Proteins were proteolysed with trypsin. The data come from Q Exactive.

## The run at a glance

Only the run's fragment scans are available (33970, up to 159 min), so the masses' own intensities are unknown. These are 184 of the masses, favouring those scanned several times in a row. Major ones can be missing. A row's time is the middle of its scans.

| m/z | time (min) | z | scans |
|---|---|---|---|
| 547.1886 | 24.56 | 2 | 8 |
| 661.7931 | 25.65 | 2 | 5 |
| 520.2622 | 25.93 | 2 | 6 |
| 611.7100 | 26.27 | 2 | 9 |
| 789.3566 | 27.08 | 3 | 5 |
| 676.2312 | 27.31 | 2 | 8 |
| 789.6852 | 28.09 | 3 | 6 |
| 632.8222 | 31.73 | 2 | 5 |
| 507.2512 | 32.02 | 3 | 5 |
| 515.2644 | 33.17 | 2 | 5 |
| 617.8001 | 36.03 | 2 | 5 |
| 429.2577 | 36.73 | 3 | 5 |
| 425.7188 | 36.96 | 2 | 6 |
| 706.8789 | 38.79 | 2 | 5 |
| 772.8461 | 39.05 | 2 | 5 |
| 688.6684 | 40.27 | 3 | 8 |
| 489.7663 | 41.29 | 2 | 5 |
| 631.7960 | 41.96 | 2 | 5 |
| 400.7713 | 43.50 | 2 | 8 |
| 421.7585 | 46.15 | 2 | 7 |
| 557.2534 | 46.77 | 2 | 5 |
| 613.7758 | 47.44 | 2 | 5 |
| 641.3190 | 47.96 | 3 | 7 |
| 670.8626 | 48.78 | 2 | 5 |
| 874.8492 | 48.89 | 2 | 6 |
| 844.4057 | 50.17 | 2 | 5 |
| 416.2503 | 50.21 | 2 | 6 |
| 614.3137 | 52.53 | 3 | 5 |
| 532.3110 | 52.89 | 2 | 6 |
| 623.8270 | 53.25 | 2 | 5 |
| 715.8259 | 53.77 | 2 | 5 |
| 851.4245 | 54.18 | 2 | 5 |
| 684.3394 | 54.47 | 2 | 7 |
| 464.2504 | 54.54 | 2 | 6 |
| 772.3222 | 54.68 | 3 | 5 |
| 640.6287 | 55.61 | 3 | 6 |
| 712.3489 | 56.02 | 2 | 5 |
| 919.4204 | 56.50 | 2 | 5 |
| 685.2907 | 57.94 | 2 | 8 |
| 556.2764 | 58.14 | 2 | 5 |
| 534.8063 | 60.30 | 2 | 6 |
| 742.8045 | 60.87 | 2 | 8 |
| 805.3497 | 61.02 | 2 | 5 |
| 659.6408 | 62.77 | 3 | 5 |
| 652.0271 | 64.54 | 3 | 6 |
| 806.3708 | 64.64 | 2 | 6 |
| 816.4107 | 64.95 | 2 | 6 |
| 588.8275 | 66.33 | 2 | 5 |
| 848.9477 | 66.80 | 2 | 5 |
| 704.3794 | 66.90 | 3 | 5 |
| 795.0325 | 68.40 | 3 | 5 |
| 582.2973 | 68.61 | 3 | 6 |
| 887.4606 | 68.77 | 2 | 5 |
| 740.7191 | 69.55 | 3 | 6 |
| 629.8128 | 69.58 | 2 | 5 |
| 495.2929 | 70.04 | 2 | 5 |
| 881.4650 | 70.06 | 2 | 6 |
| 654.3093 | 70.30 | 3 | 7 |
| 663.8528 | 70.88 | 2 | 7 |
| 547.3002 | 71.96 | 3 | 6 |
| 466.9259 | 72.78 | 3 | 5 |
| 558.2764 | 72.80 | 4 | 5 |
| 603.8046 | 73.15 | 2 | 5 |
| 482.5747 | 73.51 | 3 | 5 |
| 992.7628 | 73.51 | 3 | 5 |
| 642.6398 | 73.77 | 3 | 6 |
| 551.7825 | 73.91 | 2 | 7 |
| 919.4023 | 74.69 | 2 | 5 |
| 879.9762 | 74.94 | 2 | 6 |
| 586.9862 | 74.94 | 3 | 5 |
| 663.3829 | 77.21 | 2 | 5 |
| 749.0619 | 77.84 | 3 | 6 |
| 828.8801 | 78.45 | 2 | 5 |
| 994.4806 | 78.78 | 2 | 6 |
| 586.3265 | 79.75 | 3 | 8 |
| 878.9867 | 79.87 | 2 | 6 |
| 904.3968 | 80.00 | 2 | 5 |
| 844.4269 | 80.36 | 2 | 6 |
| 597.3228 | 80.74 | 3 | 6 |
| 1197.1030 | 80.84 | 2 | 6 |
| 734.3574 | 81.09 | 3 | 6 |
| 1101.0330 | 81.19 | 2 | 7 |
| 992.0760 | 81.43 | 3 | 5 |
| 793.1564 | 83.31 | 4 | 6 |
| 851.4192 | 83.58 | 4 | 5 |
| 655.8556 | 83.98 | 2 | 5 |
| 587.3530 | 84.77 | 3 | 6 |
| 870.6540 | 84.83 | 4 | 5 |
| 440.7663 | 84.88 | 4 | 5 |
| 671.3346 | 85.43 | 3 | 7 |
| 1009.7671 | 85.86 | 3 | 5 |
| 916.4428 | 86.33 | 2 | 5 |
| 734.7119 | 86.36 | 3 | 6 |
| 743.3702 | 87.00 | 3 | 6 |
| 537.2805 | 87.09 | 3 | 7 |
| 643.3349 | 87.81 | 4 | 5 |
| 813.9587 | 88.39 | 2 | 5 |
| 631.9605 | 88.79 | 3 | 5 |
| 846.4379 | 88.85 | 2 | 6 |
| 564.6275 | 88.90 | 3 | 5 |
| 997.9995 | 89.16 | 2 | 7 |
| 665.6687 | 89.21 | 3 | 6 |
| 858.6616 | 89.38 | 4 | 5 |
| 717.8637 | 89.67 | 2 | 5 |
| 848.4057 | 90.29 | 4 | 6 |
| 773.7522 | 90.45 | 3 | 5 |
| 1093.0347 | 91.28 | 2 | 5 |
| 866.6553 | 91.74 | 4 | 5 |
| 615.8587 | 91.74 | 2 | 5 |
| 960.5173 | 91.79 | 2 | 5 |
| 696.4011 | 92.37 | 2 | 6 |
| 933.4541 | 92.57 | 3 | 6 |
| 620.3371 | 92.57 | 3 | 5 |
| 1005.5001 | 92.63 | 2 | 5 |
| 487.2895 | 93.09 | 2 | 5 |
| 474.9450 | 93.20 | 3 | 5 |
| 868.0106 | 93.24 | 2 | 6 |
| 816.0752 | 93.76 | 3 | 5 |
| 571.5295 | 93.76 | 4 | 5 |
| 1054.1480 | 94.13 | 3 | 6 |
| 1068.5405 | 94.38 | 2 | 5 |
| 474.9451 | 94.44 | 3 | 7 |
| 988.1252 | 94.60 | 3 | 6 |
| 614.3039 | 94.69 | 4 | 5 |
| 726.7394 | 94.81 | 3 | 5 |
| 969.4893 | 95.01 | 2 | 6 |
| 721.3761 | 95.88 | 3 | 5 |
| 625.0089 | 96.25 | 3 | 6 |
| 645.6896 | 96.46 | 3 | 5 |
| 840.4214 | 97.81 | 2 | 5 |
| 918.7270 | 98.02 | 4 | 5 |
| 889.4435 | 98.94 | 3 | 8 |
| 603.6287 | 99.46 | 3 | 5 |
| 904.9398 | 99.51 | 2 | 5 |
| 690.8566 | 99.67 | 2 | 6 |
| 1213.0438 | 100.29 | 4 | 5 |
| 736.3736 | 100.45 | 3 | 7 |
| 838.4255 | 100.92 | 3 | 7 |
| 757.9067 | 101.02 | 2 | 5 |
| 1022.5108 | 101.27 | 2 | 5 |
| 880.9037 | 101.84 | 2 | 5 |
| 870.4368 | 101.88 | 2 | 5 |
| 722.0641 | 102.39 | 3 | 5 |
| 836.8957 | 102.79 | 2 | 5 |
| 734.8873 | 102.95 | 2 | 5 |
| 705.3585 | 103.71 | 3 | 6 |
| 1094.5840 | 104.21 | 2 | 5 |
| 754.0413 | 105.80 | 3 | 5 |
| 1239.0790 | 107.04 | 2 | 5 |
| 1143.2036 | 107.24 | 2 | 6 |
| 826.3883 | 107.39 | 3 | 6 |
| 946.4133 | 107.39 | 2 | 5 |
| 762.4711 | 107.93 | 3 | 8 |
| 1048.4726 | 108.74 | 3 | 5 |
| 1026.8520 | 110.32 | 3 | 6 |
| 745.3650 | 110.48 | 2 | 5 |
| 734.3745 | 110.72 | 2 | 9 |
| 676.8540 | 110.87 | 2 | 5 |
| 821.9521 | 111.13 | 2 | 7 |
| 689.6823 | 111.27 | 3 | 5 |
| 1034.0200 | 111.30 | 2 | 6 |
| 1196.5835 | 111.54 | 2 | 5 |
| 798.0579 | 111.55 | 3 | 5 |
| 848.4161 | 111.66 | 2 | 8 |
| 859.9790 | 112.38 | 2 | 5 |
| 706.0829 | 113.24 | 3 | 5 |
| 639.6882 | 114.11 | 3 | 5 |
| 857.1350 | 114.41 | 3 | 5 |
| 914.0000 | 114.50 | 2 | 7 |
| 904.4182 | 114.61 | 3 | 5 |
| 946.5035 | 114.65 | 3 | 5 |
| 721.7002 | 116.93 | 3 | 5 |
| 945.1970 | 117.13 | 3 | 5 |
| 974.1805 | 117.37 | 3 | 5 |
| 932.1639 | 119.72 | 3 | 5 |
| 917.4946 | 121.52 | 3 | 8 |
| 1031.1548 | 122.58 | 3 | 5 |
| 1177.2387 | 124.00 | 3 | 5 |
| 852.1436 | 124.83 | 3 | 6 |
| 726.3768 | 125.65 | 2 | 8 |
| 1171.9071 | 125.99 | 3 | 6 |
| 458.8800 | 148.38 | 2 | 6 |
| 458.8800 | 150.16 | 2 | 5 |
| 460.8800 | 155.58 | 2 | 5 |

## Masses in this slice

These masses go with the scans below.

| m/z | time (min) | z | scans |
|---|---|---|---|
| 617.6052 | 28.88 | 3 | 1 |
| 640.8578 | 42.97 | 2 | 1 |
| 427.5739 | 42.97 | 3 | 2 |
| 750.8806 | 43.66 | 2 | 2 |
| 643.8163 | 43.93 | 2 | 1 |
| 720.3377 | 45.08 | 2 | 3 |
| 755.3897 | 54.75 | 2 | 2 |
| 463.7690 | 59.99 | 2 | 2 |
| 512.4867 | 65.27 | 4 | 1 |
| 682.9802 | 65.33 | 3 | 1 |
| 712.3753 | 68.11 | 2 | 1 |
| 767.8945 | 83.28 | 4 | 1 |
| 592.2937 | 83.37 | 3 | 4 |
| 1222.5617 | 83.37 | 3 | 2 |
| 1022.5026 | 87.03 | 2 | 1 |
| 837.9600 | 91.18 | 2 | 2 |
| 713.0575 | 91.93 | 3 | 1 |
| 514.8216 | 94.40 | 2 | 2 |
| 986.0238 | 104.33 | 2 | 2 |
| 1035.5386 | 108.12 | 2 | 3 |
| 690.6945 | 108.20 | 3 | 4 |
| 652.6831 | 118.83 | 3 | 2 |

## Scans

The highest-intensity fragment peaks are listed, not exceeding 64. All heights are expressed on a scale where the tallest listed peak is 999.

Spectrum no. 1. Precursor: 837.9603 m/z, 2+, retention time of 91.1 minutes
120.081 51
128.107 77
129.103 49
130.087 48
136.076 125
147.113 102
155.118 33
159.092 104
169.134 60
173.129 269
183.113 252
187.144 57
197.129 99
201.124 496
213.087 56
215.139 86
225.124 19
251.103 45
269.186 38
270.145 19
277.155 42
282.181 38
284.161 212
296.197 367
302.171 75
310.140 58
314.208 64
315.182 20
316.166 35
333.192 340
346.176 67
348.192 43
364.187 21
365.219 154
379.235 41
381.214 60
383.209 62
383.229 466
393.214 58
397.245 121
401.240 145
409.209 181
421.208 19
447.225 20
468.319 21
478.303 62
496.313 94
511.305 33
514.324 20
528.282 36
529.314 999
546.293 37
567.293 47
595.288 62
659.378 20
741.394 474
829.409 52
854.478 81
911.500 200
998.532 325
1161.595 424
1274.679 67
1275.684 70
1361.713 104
Peptide: VTLSIYSGLPDPVWK (prob. 0.99)
Labelled peaks:
529.31	y_4+
201.12	b_2+
741.39	y_6+
383.23	b_4-H2O+
1161.60	y_10+
296.20	b_3-H2O+
333.19	y_2+
998.53	y_9+
173.13	a_2+
183.11	b_2-H2O+
284.16	internal-TLS-H2O
911.50	y_8+
409.21	internal-PDPV
401.24	b_4+
136.08	immonium Y
159.09	immonium W
1361.71	y_12+
147.11	y_1+
197.13	internal-PV
496.31	b_5-H2O+
215.14	internal-TL
854.48	y_7+
302.17	internal-TLS
1275.68	y_11+ isotope
346.18	internal-SIY-H2O
1274.68	y_11+
314.21	b_3+
383.21	internal-PVW
595.29	internal-PDPVW
169.13	internal-PV-CO
310.14	internal-PDP
187.14	internal-TL-CO
213.09	internal-PD
129.10	y_1-H2O+
130.09	y_1-NH3+
251.10	internal-YS
277.16	internal-IY
316.17	y_2-NH3+
511.31	y_4-H2O+
364.19	internal-SIY
315.18	y_2-H2O+
659.38	b_6-H2O+
514.32	b_5+
421.21	internal-IYSG

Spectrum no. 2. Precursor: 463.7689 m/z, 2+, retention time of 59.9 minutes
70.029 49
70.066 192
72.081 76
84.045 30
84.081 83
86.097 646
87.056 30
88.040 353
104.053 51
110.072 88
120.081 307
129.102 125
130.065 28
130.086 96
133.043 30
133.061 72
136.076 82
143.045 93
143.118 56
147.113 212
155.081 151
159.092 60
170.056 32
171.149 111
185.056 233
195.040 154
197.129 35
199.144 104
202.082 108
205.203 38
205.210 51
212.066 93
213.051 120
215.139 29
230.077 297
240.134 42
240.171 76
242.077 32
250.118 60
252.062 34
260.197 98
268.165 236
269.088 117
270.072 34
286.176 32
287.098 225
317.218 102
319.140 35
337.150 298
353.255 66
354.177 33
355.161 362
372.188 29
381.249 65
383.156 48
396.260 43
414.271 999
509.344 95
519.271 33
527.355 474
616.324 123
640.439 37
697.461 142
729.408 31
Peptide: DNGIIPGIK (prob. 0.99)
Labelled peaks:
414.27	y_4+
86.10	immonium L/I
527.36	y_5+
88.04	a_1+
230.08	b_2+
268.17	internal-IPG
287.10	b_3+
147.11	y_1+
70.07	immonium P
155.08	internal-PG
697.46	y_7+
129.10	y_1-H2O+
213.05	b_2-NH3+
269.09	b_3-H2O+
202.08	a_2+
317.22	y_3+
260.20	y_2+
130.09	y_1-NH3+
212.07	b_2-H2O+
84.08	immonium K-NH3
381.25	internal-GIIP
383.16	b_4-NH3+
396.26	y_4-H2O+
640.44	y_6+
270.07	b_3-NH3+
87.06	immonium N

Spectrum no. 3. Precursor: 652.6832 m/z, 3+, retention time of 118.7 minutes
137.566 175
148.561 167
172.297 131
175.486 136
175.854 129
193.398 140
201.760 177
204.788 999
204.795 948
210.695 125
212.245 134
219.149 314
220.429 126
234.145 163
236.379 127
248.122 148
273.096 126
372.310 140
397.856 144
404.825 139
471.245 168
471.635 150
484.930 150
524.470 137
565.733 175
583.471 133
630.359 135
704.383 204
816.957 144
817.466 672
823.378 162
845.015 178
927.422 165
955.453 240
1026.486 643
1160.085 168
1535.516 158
Peptide: VFLEHEAEAIIDELLSK (prob. 0.90)
Labelled peaks:
817.47	y_7+
1026.49	b_9+
219.15	a_2+
955.45	b_8+
704.38	y_6+
471.25	internal-IIDE
234.15	y_2+

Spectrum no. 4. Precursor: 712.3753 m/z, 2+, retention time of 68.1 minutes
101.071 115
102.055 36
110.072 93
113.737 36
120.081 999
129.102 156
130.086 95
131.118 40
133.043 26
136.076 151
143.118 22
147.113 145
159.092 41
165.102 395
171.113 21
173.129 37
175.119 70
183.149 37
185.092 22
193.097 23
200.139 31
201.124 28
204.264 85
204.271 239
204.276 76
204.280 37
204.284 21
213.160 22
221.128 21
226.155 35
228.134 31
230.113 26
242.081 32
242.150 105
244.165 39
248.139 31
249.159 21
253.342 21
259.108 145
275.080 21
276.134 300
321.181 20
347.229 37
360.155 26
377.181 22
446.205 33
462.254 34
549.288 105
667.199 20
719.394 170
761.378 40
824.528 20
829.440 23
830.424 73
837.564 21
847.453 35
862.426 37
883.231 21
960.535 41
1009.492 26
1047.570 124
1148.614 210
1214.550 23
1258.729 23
Peptide: FQTSLQGISDSIK (prob. 0.99)
Labelled peaks:
120.08	immonium F
276.13	b_2+
1148.61	y_11+
719.39	y_7+
129.10	y_1-H2O+
147.11	y_1+
259.11	b_2-NH3+
1047.57	y_10+
101.07	immonium Q
242.15	internal-LQ
549.29	y_5+
130.09	y_1-NH3+
830.42	y_8-NH3+
960.54	y_9+
347.23	y_3+
173.13	internal-SL-CO
847.45	y_8+
462.25	y_4+
446.21	b_4-H2O+
248.14	a_2+
201.12	internal-SL
230.11	internal-QT
360.16	b_3-NH3+
829.44	y_8-H2O+
377.18	b_3+
143.12	internal-GI-CO
171.11	internal-GI

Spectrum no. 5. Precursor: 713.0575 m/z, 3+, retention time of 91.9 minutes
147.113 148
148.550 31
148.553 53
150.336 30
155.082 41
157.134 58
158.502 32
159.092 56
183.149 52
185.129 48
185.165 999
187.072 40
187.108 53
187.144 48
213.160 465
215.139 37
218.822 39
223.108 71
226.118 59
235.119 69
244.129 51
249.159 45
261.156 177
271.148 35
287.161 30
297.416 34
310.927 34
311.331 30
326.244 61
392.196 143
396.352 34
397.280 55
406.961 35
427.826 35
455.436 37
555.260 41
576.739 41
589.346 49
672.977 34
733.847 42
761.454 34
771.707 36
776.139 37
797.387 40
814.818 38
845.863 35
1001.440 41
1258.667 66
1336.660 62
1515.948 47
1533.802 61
Peptide: LVIALGPHPMTPLELYMNK (prob. 0.99)
Labelled peaks:
185.17	a_2+
213.16	b_2+
261.16	y_2+
147.11	y_1+
392.20	y_3+
235.12	internal-PH
1336.66	y_11+
326.24	b_3+
157.13	internal-IA-CO
397.28	b_4+
244.13	y_2-NH3+
185.13	internal-IA
555.26	y_4+
155.08	internal-GP
797.39	y_6+

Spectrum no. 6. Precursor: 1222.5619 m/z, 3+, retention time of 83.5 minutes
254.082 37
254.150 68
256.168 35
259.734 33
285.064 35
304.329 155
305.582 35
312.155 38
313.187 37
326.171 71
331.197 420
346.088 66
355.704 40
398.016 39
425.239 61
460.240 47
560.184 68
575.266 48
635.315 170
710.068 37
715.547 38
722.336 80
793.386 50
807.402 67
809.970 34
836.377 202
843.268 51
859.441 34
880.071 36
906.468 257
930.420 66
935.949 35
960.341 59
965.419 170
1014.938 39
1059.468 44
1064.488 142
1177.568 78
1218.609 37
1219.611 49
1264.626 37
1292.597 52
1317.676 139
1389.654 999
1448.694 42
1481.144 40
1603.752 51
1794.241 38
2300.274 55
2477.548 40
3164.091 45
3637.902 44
Peptide: ISAPDVSHVPSGAVGEDVDDDDVPDLVENFDEPSK (prob. 0.90)
Labelled peaks:
1389.65	y_12+
331.20	y_3+
906.47	b_9+
836.38	y_7+
965.42	y_8+
635.32	internal-PDVSHV
1064.49	y_9+
1317.68	b_14+
722.34	y_6+
1177.57	y_10+
326.17	internal-PDL
254.15	b_3-H2O+
807.40	b_8+
346.09	internal-DDD
425.24	internal-VPDL
1292.60	y_11+
1603.75	y_14+
1219.61	b_13+ isotope
575.27	y_5+
460.24	y_4+
312.16	internal-PDV
1218.61	b_13+
313.19	y_3-H2O+

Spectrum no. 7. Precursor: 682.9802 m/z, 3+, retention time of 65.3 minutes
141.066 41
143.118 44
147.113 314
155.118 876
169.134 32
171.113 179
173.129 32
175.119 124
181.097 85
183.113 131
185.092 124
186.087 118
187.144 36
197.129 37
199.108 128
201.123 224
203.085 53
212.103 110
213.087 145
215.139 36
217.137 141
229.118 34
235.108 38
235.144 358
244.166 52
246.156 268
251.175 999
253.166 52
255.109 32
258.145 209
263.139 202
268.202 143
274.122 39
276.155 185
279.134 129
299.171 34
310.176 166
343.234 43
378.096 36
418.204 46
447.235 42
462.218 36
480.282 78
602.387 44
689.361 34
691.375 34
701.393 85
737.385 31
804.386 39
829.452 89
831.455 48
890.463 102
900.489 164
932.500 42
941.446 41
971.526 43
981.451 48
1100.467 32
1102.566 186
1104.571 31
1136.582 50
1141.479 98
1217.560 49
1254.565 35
Peptide: LGQSDPTMFEHDLEHYK (prob. 0.90)
Labelled peaks:
147.11	y_1+
171.11	b_2+
310.18	y_2+
1217.56	y_9+
143.12	a_2+
447.24	y_3+
941.45	y_7+
804.39	y_6+
462.22	y_7-H2O++
299.17	b_3+
689.36	y_5+

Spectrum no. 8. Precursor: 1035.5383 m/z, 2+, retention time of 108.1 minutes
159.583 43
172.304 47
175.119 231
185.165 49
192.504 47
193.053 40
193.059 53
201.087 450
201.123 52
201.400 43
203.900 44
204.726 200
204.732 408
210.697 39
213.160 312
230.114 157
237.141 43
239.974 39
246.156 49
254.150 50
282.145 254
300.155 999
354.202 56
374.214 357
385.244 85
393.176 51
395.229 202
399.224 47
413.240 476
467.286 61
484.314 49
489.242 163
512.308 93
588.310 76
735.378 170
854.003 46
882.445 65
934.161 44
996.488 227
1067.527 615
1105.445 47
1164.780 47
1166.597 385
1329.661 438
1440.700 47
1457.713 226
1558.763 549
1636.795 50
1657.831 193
Peptide: EAVLVTQYVANFFVDQAR (prob. 0.99)
Labelled peaks:
300.16	b_3+
1067.53	y_9+
1558.76	y_13+
413.24	b_4+
201.09	b_2+
1329.66	y_11+
1166.60	y_10+
374.21	y_3+
213.16	internal-VL
282.15	b_3-H2O+
175.12	y_1+
996.49	y_8+
1457.71	y_12+
395.23	b_4-H2O+
1657.83	y_14+
735.38	y_6+
489.24	y_4+
230.11	internal-TQ
512.31	b_5+
385.24	a_4+
588.31	y_5+
882.45	y_7+
201.12	internal-VT
393.18	internal-TQY
484.31	a_5+
246.16	y_2+
185.17	internal-VL-CO
1440.70	y_12-NH3+

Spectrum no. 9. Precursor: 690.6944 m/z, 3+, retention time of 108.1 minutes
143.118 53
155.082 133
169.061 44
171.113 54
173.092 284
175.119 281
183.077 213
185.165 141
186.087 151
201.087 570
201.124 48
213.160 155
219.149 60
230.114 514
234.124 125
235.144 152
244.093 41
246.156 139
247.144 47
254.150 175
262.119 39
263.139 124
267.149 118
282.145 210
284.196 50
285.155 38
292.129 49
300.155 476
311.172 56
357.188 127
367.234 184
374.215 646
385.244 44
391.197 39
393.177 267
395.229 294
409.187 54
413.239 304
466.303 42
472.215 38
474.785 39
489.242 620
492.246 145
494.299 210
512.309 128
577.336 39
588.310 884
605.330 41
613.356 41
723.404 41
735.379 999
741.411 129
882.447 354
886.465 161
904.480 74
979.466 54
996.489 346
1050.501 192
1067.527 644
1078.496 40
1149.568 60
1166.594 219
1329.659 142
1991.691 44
The same neutral mass as scan 8, at another charge and at about the same time. The peaks in common include that scan's y_4+, y_5+, y_6+, y_7+, y_8+, y_9+, y_10+ and y_11+.
Peptide: EAVLVTQYVANFFVDQAR (prob. 0.99)
Labelled peaks:
735.38	y_6+
588.31	y_5+
374.22	y_3+
1067.53	y_9+
489.24	y_4+
201.09	b_2+
230.11	internal-TQ
300.16	b_3+
882.45	y_7+
996.49	y_8+
413.24	b_4+
395.23	b_4-H2O+
173.09	a_2+
175.12	y_1+
393.18	internal-TQY
1166.59	y_10+
183.08	b_2-H2O+
494.30	b_5-H2O+
282.15	b_3-H2O+
1050.50	y_9-NH3+
886.47	b_8-H2O+
213.16	internal-VL
235.14	internal-YV-CO
186.09	internal-AN
492.25	internal-VTQY
1329.66	y_11+
185.17	internal-VL-CO
246.16	y_2+
741.41	b_7+
512.31	b_5+
357.19	y_3-NH3+
234.12	internal-NF-CO
263.14	internal-YV
904.48	b_8+
219.15	internal-FV-CO
1149.57	y_10-NH3+
171.11	internal-AV
979.47	y_8-NH3+
409.19	internal-NFF
143.12	internal-AV-CO
284.20	internal-AVL
292.13	internal-QY
201.12	internal-VT
247.14	internal-FV
385.24	a_4+
244.09	internal-DQ
723.40	b_7-H2O+
613.36	b_6+
262.12	internal-NF
391.20	internal-QYV
285.16	internal-VAN
472.22	y_4-NH3+

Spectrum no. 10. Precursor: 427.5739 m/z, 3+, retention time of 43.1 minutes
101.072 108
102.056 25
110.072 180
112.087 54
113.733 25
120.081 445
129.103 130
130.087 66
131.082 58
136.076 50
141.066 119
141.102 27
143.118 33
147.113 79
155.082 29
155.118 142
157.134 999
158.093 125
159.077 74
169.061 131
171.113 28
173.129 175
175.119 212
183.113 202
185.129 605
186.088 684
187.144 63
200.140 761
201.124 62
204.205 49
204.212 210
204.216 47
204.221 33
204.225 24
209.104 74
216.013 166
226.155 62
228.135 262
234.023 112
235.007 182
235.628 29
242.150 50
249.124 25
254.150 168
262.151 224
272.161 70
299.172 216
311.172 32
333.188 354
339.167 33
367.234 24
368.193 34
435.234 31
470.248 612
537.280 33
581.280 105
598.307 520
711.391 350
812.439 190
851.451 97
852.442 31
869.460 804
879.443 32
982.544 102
Peptide: IANLGTLQHASR (prob. 0.99)
Labelled peaks:
157.13	a_2+
869.46	y_8+
200.14	internal-NL-CO
186.09	internal-AN
470.25	y_4+
185.13	b_2+
598.31	y_5+
333.19	y_3+
711.39	y_6+
228.14	internal-NL
262.15	y_2+
299.17	b_3+
175.12	y_1+
812.44	y_7+
110.07	immonium H
254.15	internal-LGT-H2O
158.09	y_1-NH3+
141.07	internal-GT-H2O
101.07	immonium Q
581.28	y_5-NH3+
982.54	y_9+
851.45	y_8-H2O+
159.08	internal-GT
209.10	internal-HA
272.16	internal-LGT
131.08	internal-GT-CO
112.09	immonium R-NH3
242.15	internal-LQ
143.12	internal-LG-CO
435.23	y_8++
235.63	y_4++
171.11	internal-LG

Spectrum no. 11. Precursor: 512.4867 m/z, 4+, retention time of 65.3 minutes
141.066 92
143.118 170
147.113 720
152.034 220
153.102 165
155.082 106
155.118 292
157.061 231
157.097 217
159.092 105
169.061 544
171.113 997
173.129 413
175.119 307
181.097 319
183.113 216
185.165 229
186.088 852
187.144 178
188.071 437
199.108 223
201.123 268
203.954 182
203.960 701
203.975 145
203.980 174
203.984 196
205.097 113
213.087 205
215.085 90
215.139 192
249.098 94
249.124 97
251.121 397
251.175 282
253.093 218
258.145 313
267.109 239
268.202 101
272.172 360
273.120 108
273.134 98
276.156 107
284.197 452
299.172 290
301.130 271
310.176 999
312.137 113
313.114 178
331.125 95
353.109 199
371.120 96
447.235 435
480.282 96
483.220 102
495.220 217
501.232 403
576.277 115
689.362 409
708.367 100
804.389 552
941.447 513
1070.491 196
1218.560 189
The same neutral mass as scan 7, at another charge and at about the same time. Recurring here: scan 7's b_2+, b_3+, y_1+, y_2+, y_3+, y_5+, y_6+ and y_7+.
Peptide: LGQSDPTMFEHDLEHYK (prob. 0.99)
Labelled peaks:
310.18	y_2+
171.11	b_2+
147.11	y_1+
804.39	y_6+
941.45	y_7+
447.24	y_3+
689.36	y_5+
501.23	b_5+
299.17	b_3+
495.22	internal-EHDL
1070.49	y_8+
313.11	internal-QSD-H2O
143.12	a_2+
153.10	b_2-H2O+
576.28	y_4+
273.12	internal-GQS
483.22	b_5-H2O+
331.13	internal-QSD

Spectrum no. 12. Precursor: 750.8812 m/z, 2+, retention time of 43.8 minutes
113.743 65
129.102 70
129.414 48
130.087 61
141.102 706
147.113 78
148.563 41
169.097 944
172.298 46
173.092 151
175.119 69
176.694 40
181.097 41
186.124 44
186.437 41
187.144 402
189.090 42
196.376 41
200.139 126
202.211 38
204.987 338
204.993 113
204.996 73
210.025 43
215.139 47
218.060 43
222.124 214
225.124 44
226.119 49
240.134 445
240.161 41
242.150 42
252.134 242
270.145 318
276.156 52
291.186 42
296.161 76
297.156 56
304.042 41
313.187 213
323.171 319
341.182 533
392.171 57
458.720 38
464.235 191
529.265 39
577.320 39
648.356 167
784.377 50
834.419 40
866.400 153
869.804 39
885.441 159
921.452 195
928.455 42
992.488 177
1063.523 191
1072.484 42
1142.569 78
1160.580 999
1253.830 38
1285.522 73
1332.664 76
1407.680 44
Peptide: APATPAASADALSTEK (prob. 0.99)
Labelled peaks:
1160.58	y_12+
169.10	b_2+
141.10	a_2+
341.18	b_4+
240.13	b_3+
323.17	b_4-H2O+
270.15	internal-PAT
252.13	internal-PAT-H2O
222.12	b_3-H2O+
313.19	a_4+
921.45	y_9+
1063.52	y_11+
464.24	y_4+
992.49	y_10+
648.36	y_6+
173.09	internal-AT
147.11	y_1+
1142.57	y_12-H2O+
1332.66	y_14+
129.10	y_1-H2O+
130.09	y_1-NH3+
276.16	y_2+
834.42	y_8+
577.32	y_5+

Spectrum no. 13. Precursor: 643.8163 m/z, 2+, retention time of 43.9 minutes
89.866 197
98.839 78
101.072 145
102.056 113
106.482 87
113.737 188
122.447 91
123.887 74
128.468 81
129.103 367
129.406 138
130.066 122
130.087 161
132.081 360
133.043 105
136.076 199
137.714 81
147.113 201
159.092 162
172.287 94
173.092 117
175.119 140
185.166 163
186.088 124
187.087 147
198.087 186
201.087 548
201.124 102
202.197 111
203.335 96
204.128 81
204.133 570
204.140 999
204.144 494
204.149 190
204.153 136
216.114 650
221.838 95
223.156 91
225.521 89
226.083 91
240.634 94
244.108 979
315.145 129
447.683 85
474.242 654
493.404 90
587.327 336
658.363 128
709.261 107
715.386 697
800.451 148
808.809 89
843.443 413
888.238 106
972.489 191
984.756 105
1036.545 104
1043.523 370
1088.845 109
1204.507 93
Peptide: GWAEQGAIGNQR (prob. 0.99)
Labelled peaks:
244.11	b_2+
715.39	y_7+
474.24	y_4+
216.11	a_2+
843.44	y_8+
1043.52	y_10+
587.33	y_5+
972.49	y_9+
159.09	immonium W
101.07	immonium Q
175.12	y_1+
315.15	b_3+
658.36	y_6+
102.06	immonium E

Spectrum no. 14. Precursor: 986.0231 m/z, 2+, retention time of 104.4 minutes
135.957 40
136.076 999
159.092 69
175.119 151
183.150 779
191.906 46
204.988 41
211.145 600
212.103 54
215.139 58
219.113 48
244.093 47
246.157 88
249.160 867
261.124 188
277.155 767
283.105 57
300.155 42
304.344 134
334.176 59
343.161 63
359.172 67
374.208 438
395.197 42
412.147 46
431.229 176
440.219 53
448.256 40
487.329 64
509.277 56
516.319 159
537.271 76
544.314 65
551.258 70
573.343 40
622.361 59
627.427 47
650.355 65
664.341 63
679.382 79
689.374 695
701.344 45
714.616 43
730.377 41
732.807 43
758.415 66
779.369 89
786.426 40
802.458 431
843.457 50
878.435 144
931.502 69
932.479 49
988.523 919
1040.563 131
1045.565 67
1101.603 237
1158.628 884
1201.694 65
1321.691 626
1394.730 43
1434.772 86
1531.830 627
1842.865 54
Peptide: YLYPLYGLGELPQAFAR (prob. 0.99)
Labelled peaks:
136.08	immonium Y
988.52	y_9+
1158.63	y_11+
249.16	a_2+
183.15	internal-PL-CO
277.16	b_2+
689.37	y_6+
1531.83	y_14+
1321.69	y_12+
211.15	internal-PL
374.21	internal-LYP
802.46	y_7+
1101.60	y_10+
261.12	internal-YP
431.23	internal-PLYG
175.12	y_1+
246.16	y_2+
1434.77	y_13+
537.27	b_4+
931.50	y_8+
544.31	internal-PLYGL
650.36	b_5+
622.36	a_5+
334.18	internal-LYG
509.28	a_4+
440.22	b_3+
219.11	internal-AF
300.16	internal-LGE

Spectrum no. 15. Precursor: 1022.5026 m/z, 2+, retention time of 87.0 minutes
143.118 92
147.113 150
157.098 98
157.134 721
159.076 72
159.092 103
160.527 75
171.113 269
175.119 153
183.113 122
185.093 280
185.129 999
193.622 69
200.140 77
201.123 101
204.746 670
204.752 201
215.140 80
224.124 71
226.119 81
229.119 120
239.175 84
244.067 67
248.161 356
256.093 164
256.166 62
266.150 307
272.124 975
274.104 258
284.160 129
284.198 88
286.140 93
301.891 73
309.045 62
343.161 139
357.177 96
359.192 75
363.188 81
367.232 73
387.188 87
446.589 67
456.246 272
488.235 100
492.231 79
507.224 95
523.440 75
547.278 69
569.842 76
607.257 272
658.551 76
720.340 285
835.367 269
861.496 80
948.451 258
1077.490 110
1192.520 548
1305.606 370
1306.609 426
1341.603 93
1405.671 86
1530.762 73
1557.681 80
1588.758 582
Peptide: LAVGDPSVLDELDLDEDTK (prob. 0.99)
Labelled peaks:
185.13	b_2+
272.12	internal-VGD
157.13	a_2+
1588.76	y_14+
1192.52	y_10+
1306.61	y_11+ isotope
1305.61	y_11+
248.16	y_2+
266.15	internal-PSV-H2O
720.34	y_6+
185.09	internal-PS
607.26	y_5+
456.25	b_5+
171.11	internal-AV
835.37	y_7+
948.45	y_8+
147.11	y_1+
343.16	internal-AVGD
284.16	internal-PSV
229.12	internal-LD
1077.49	y_9+
201.12	internal-LD-CO
157.10	internal-VG
143.12	internal-AV-CO
284.20	b_3+
363.19	y_3+
492.23	y_4+

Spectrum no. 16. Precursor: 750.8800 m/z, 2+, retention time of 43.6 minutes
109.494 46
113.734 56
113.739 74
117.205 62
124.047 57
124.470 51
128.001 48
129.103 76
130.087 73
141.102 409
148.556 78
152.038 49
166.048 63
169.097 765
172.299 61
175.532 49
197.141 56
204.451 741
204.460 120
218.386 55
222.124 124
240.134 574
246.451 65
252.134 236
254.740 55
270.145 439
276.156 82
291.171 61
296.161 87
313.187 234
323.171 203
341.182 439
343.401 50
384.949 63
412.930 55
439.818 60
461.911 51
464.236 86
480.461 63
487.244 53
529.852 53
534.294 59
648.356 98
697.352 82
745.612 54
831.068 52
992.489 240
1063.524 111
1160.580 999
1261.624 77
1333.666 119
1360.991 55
Same precursor as scan 12 and at about the same time. Shared peaks include scan 12's b_3+, b_4+, y_2+, y_4+, y_6+, y_10+, y_11+ and y_12+.
Peptide: APATPAASADALSTEK (prob. 0.99)
Labelled peaks:
1160.58	y_12+
169.10	b_2+
240.13	b_3+
270.15	internal-PAT
341.18	b_4+
141.10	a_2+
992.49	y_10+
252.13	internal-PAT-H2O
313.19	a_4+
323.17	b_4-H2O+
222.12	b_3-H2O+
1063.52	y_11+
648.36	y_6+
464.24	y_4+
276.16	y_2+
1261.62	y_13+
129.10	y_1-H2O+
130.09	y_1-NH3+

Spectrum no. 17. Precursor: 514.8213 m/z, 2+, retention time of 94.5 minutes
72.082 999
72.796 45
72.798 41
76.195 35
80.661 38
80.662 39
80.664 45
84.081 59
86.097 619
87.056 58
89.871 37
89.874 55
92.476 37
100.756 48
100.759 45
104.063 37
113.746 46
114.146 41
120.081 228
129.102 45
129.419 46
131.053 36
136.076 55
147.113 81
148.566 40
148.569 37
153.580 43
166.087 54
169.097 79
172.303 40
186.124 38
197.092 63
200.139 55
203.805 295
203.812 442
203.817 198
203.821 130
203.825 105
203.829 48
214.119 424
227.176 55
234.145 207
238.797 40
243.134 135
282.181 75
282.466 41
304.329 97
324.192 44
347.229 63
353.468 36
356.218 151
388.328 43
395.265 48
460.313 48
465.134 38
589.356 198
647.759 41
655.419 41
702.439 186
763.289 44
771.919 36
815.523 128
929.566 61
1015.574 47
Peptide: VNLLELLSK (prob. 0.99)
Labelled peaks:
72.08	immonium V
86.10	immonium L/I
214.12	b_2+
234.15	y_2+
589.36	y_5+
702.44	y_6+
356.22	internal-LLE
243.13	internal-LE
815.52	y_7+
147.11	y_1+
197.09	b_2-NH3+
347.23	y_3+
929.57	y_8+
84.08	immonium K-NH3
87.06	immonium N
227.18	internal-LL
460.31	y_4+
129.10	y_1-H2O+
186.12	a_2+

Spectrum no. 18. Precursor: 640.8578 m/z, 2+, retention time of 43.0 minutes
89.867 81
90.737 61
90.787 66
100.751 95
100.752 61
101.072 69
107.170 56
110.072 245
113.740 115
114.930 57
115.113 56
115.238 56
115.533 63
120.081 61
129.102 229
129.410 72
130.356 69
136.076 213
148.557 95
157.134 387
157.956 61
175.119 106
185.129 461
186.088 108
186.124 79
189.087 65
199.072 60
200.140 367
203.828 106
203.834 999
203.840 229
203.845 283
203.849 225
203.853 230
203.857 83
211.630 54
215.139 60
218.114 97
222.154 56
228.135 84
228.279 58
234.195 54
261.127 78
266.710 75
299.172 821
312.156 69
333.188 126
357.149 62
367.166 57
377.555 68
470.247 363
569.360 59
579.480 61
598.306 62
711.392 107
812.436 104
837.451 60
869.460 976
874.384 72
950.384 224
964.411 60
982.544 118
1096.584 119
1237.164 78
Same neutral mass as scan 10, in a different charge state and at about the same time. The peaks in common include that scan's y_1+, y_3+, y_4+, y_5+, y_6+, y_7+, y_8+ and y_9+.
Peptide: IANLGTLQHASR (prob. 0.99)
Labelled peaks:
869.46	y_8+
299.17	b_3+
185.13	b_2+
157.13	a_2+
200.14	internal-NL-CO
470.25	y_4+
110.07	immonium H
333.19	y_3+
1096.58	y_10+
982.54	y_9+
186.09	internal-AN
711.39	y_6+
175.12	y_1+
812.44	y_7+
228.14	internal-NL
101.07	immonium Q
598.31	y_5+
215.14	internal-TL

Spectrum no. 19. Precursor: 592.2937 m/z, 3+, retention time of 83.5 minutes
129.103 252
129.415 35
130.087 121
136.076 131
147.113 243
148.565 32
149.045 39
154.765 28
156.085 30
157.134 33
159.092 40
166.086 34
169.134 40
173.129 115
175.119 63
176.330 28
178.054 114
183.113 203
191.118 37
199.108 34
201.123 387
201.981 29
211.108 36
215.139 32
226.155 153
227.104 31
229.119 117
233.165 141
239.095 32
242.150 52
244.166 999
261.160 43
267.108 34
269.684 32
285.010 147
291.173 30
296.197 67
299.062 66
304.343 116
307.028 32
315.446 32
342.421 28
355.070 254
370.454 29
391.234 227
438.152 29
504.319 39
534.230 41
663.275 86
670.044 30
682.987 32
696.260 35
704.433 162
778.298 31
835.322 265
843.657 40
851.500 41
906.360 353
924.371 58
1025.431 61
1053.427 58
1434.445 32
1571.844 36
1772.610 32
Peptide: EVGEHEDGAFLSLFPK (prob. 0.90)
Labelled peaks:
244.17	y_2+
201.12	a_2+
906.36	b_9-H2O+
835.32	b_8-H2O+
129.10	y_1-H2O+
147.11	y_1+
391.23	y_3+
704.43	y_6+
226.16	y_2-H2O+
233.17	internal-FL-CO
130.09	y_1-NH3+
229.12	b_2+
663.28	b_6-H2O+
924.37	b_9+
1053.43	b_10-H2O+
261.16	internal-FL
534.23	b_5-H2O+
851.50	y_7+
504.32	y_4+
211.11	b_2-H2O+
267.11	internal-EH
778.30	b_7-H2O+

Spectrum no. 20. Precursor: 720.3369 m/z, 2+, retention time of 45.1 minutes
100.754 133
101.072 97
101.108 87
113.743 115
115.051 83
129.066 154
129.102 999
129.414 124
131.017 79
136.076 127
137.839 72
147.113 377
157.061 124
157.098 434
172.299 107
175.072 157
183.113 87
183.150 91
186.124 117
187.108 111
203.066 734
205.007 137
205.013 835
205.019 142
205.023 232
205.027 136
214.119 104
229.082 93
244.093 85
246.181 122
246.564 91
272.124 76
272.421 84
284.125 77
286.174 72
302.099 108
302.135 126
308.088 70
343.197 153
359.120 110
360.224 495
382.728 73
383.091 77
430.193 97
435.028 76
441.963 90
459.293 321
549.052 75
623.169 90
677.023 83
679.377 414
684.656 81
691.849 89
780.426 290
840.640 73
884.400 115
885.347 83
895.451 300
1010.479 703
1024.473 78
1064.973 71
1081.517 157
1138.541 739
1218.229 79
Peptide: SDVGADDTGYVNVK (prob. 0.99)
Labelled peaks:
129.10	y_1-H2O+
1138.54	y_11+
203.07	b_2+
1010.48	y_9+
360.22	y_3+
157.10	internal-VG
679.38	y_6+
147.11	y_1+
459.29	y_4+
895.45	y_8+
780.43	y_7+
1081.52	y_10+
175.07	a_2+
129.07	internal-GA
343.20	y_3-NH3+
136.08	immonium Y
302.14	b_3+
246.18	y_2+
186.12	internal-VN-CO
359.12	internal-GADD
302.10	internal-ADD
214.12	internal-VN
101.07	internal-GA-CO
430.19	b_5+
101.11	immonium K
244.09	internal-GAD
284.13	b_3-H2O+
272.12	internal-DVG

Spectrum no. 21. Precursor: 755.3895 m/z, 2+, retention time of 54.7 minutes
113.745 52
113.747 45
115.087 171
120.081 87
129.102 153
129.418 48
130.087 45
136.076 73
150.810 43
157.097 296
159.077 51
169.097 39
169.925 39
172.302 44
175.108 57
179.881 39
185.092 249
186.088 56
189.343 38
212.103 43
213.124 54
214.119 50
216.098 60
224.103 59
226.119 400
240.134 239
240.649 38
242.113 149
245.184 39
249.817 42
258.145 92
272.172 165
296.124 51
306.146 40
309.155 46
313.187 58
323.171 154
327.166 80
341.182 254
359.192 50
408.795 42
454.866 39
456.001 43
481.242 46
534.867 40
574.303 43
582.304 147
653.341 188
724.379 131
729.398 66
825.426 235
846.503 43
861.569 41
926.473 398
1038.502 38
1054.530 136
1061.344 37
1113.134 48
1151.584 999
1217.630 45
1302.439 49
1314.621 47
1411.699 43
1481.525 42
Peptide: VGTTPQTTAAFYPR (prob. 0.99)
Labelled peaks:
1151.58	y_10+
226.12	internal-PQ
926.47	y_8+
157.10	b_2+
341.18	b_4-H2O+
240.13	b_3-H2O+
825.43	y_7+
653.34	y_5+
272.17	y_2+
129.10	a_2+
582.30	y_4+
1054.53	y_9+
724.38	y_6+
258.15	b_3+
120.08	immonium F
327.17	internal-TPQ
136.08	immonium Y
159.08	internal-GT
359.19	b_4+
309.16	internal-TPQ-H2O

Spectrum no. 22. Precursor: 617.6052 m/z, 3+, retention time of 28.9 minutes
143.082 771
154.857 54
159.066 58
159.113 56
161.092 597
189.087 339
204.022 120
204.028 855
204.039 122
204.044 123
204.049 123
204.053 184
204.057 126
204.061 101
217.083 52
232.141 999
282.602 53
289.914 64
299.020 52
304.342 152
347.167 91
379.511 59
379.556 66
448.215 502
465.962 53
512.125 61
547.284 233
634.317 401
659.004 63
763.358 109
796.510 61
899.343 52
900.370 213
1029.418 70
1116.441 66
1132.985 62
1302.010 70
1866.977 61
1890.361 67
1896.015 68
Peptide: STPEDRGETDESVTDGR (prob. 0.90)
Labelled peaks:
232.14	y_2+
161.09	a_2+
448.22	y_4+
634.32	y_6+
189.09	b_2+
547.28	y_5+
763.36	y_7+
347.17	y_3+
217.08	internal-TD

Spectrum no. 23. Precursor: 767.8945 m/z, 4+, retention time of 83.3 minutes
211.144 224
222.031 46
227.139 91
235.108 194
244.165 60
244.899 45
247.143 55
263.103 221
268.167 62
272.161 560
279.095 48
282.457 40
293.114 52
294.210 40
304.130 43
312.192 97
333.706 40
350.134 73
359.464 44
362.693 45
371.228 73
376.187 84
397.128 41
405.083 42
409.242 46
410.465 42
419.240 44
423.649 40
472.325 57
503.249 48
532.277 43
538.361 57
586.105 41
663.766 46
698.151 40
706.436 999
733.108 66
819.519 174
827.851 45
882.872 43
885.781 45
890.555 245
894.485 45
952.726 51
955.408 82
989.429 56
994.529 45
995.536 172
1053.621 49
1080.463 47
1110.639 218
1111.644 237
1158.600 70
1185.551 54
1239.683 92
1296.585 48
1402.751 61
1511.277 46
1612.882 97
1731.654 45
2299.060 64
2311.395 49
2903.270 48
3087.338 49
Peptide: TGIVMDSGDGVSHTVPIYEGYALPHAILR (prob. 0.45); else TGIVMDSGDGVSHTVPIYEGYALPHAIIR (prob. 0.45)
Labelled peaks (top candidate):
706.44	y_6+
272.16	b_3+
890.56	y_8+
1111.64	y_10+ isotope
211.14	internal-PI
1110.64	y_10+
235.11	internal-YA
819.52	y_7+
1612.88	y_14+
1239.68	y_11+
350.13	internal-YEG
371.23	b_4+
1402.75	y_12+
244.17	a_3+
472.33	y_4+
293.11	internal-YE
1053.62	y_9+
503.25	internal-PIYE
419.24	internal-ALPH

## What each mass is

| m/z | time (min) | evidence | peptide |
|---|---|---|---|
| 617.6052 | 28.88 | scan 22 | STPEDRGETDESVTDGR |
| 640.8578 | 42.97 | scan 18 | IANLGTLQHASR |
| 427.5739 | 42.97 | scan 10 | IANLGTLQHASR |
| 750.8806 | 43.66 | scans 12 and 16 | APATPAASADALSTEK |
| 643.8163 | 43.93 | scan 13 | GWAEQGAIGNQR |
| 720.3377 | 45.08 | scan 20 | SDVGADDTGYVNVK |
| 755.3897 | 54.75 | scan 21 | VGTTPQTTAAFYPR |
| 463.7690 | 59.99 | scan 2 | DNGIIPGIK |
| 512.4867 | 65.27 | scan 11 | LGQSDPTMFEHDLEHYK |
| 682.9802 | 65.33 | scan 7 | LGQSDPTMFEHDLEHYK |
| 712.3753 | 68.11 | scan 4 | FQTSLQGISDSIK |
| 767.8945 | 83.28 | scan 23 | TGIVMDSGDGVSHTVPIYEGYALPHAILR (I or L uncertain) |
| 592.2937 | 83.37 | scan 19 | EVGEHEDGAFLSLFPK |
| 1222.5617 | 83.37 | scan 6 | ISAPDVSHVPSGAVGEDVDDDDVPDLVENFDEPSK |
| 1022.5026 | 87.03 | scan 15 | LAVGDPSVLDELDLDEDTK |
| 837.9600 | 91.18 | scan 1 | VTLSIYSGLPDPVWK |
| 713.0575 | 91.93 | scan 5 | LVIALGPHPMTPLELYMNK |
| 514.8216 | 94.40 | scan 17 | VNLLELLSK |
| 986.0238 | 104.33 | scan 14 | YLYPLYGLGELPQAFAR |
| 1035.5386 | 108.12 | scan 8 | EAVLVTQYVANFFVDQAR |
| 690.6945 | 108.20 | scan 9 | EAVLVTQYVANFFVDQAR |
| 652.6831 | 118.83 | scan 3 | VFLEHEAEAIIDELLSK |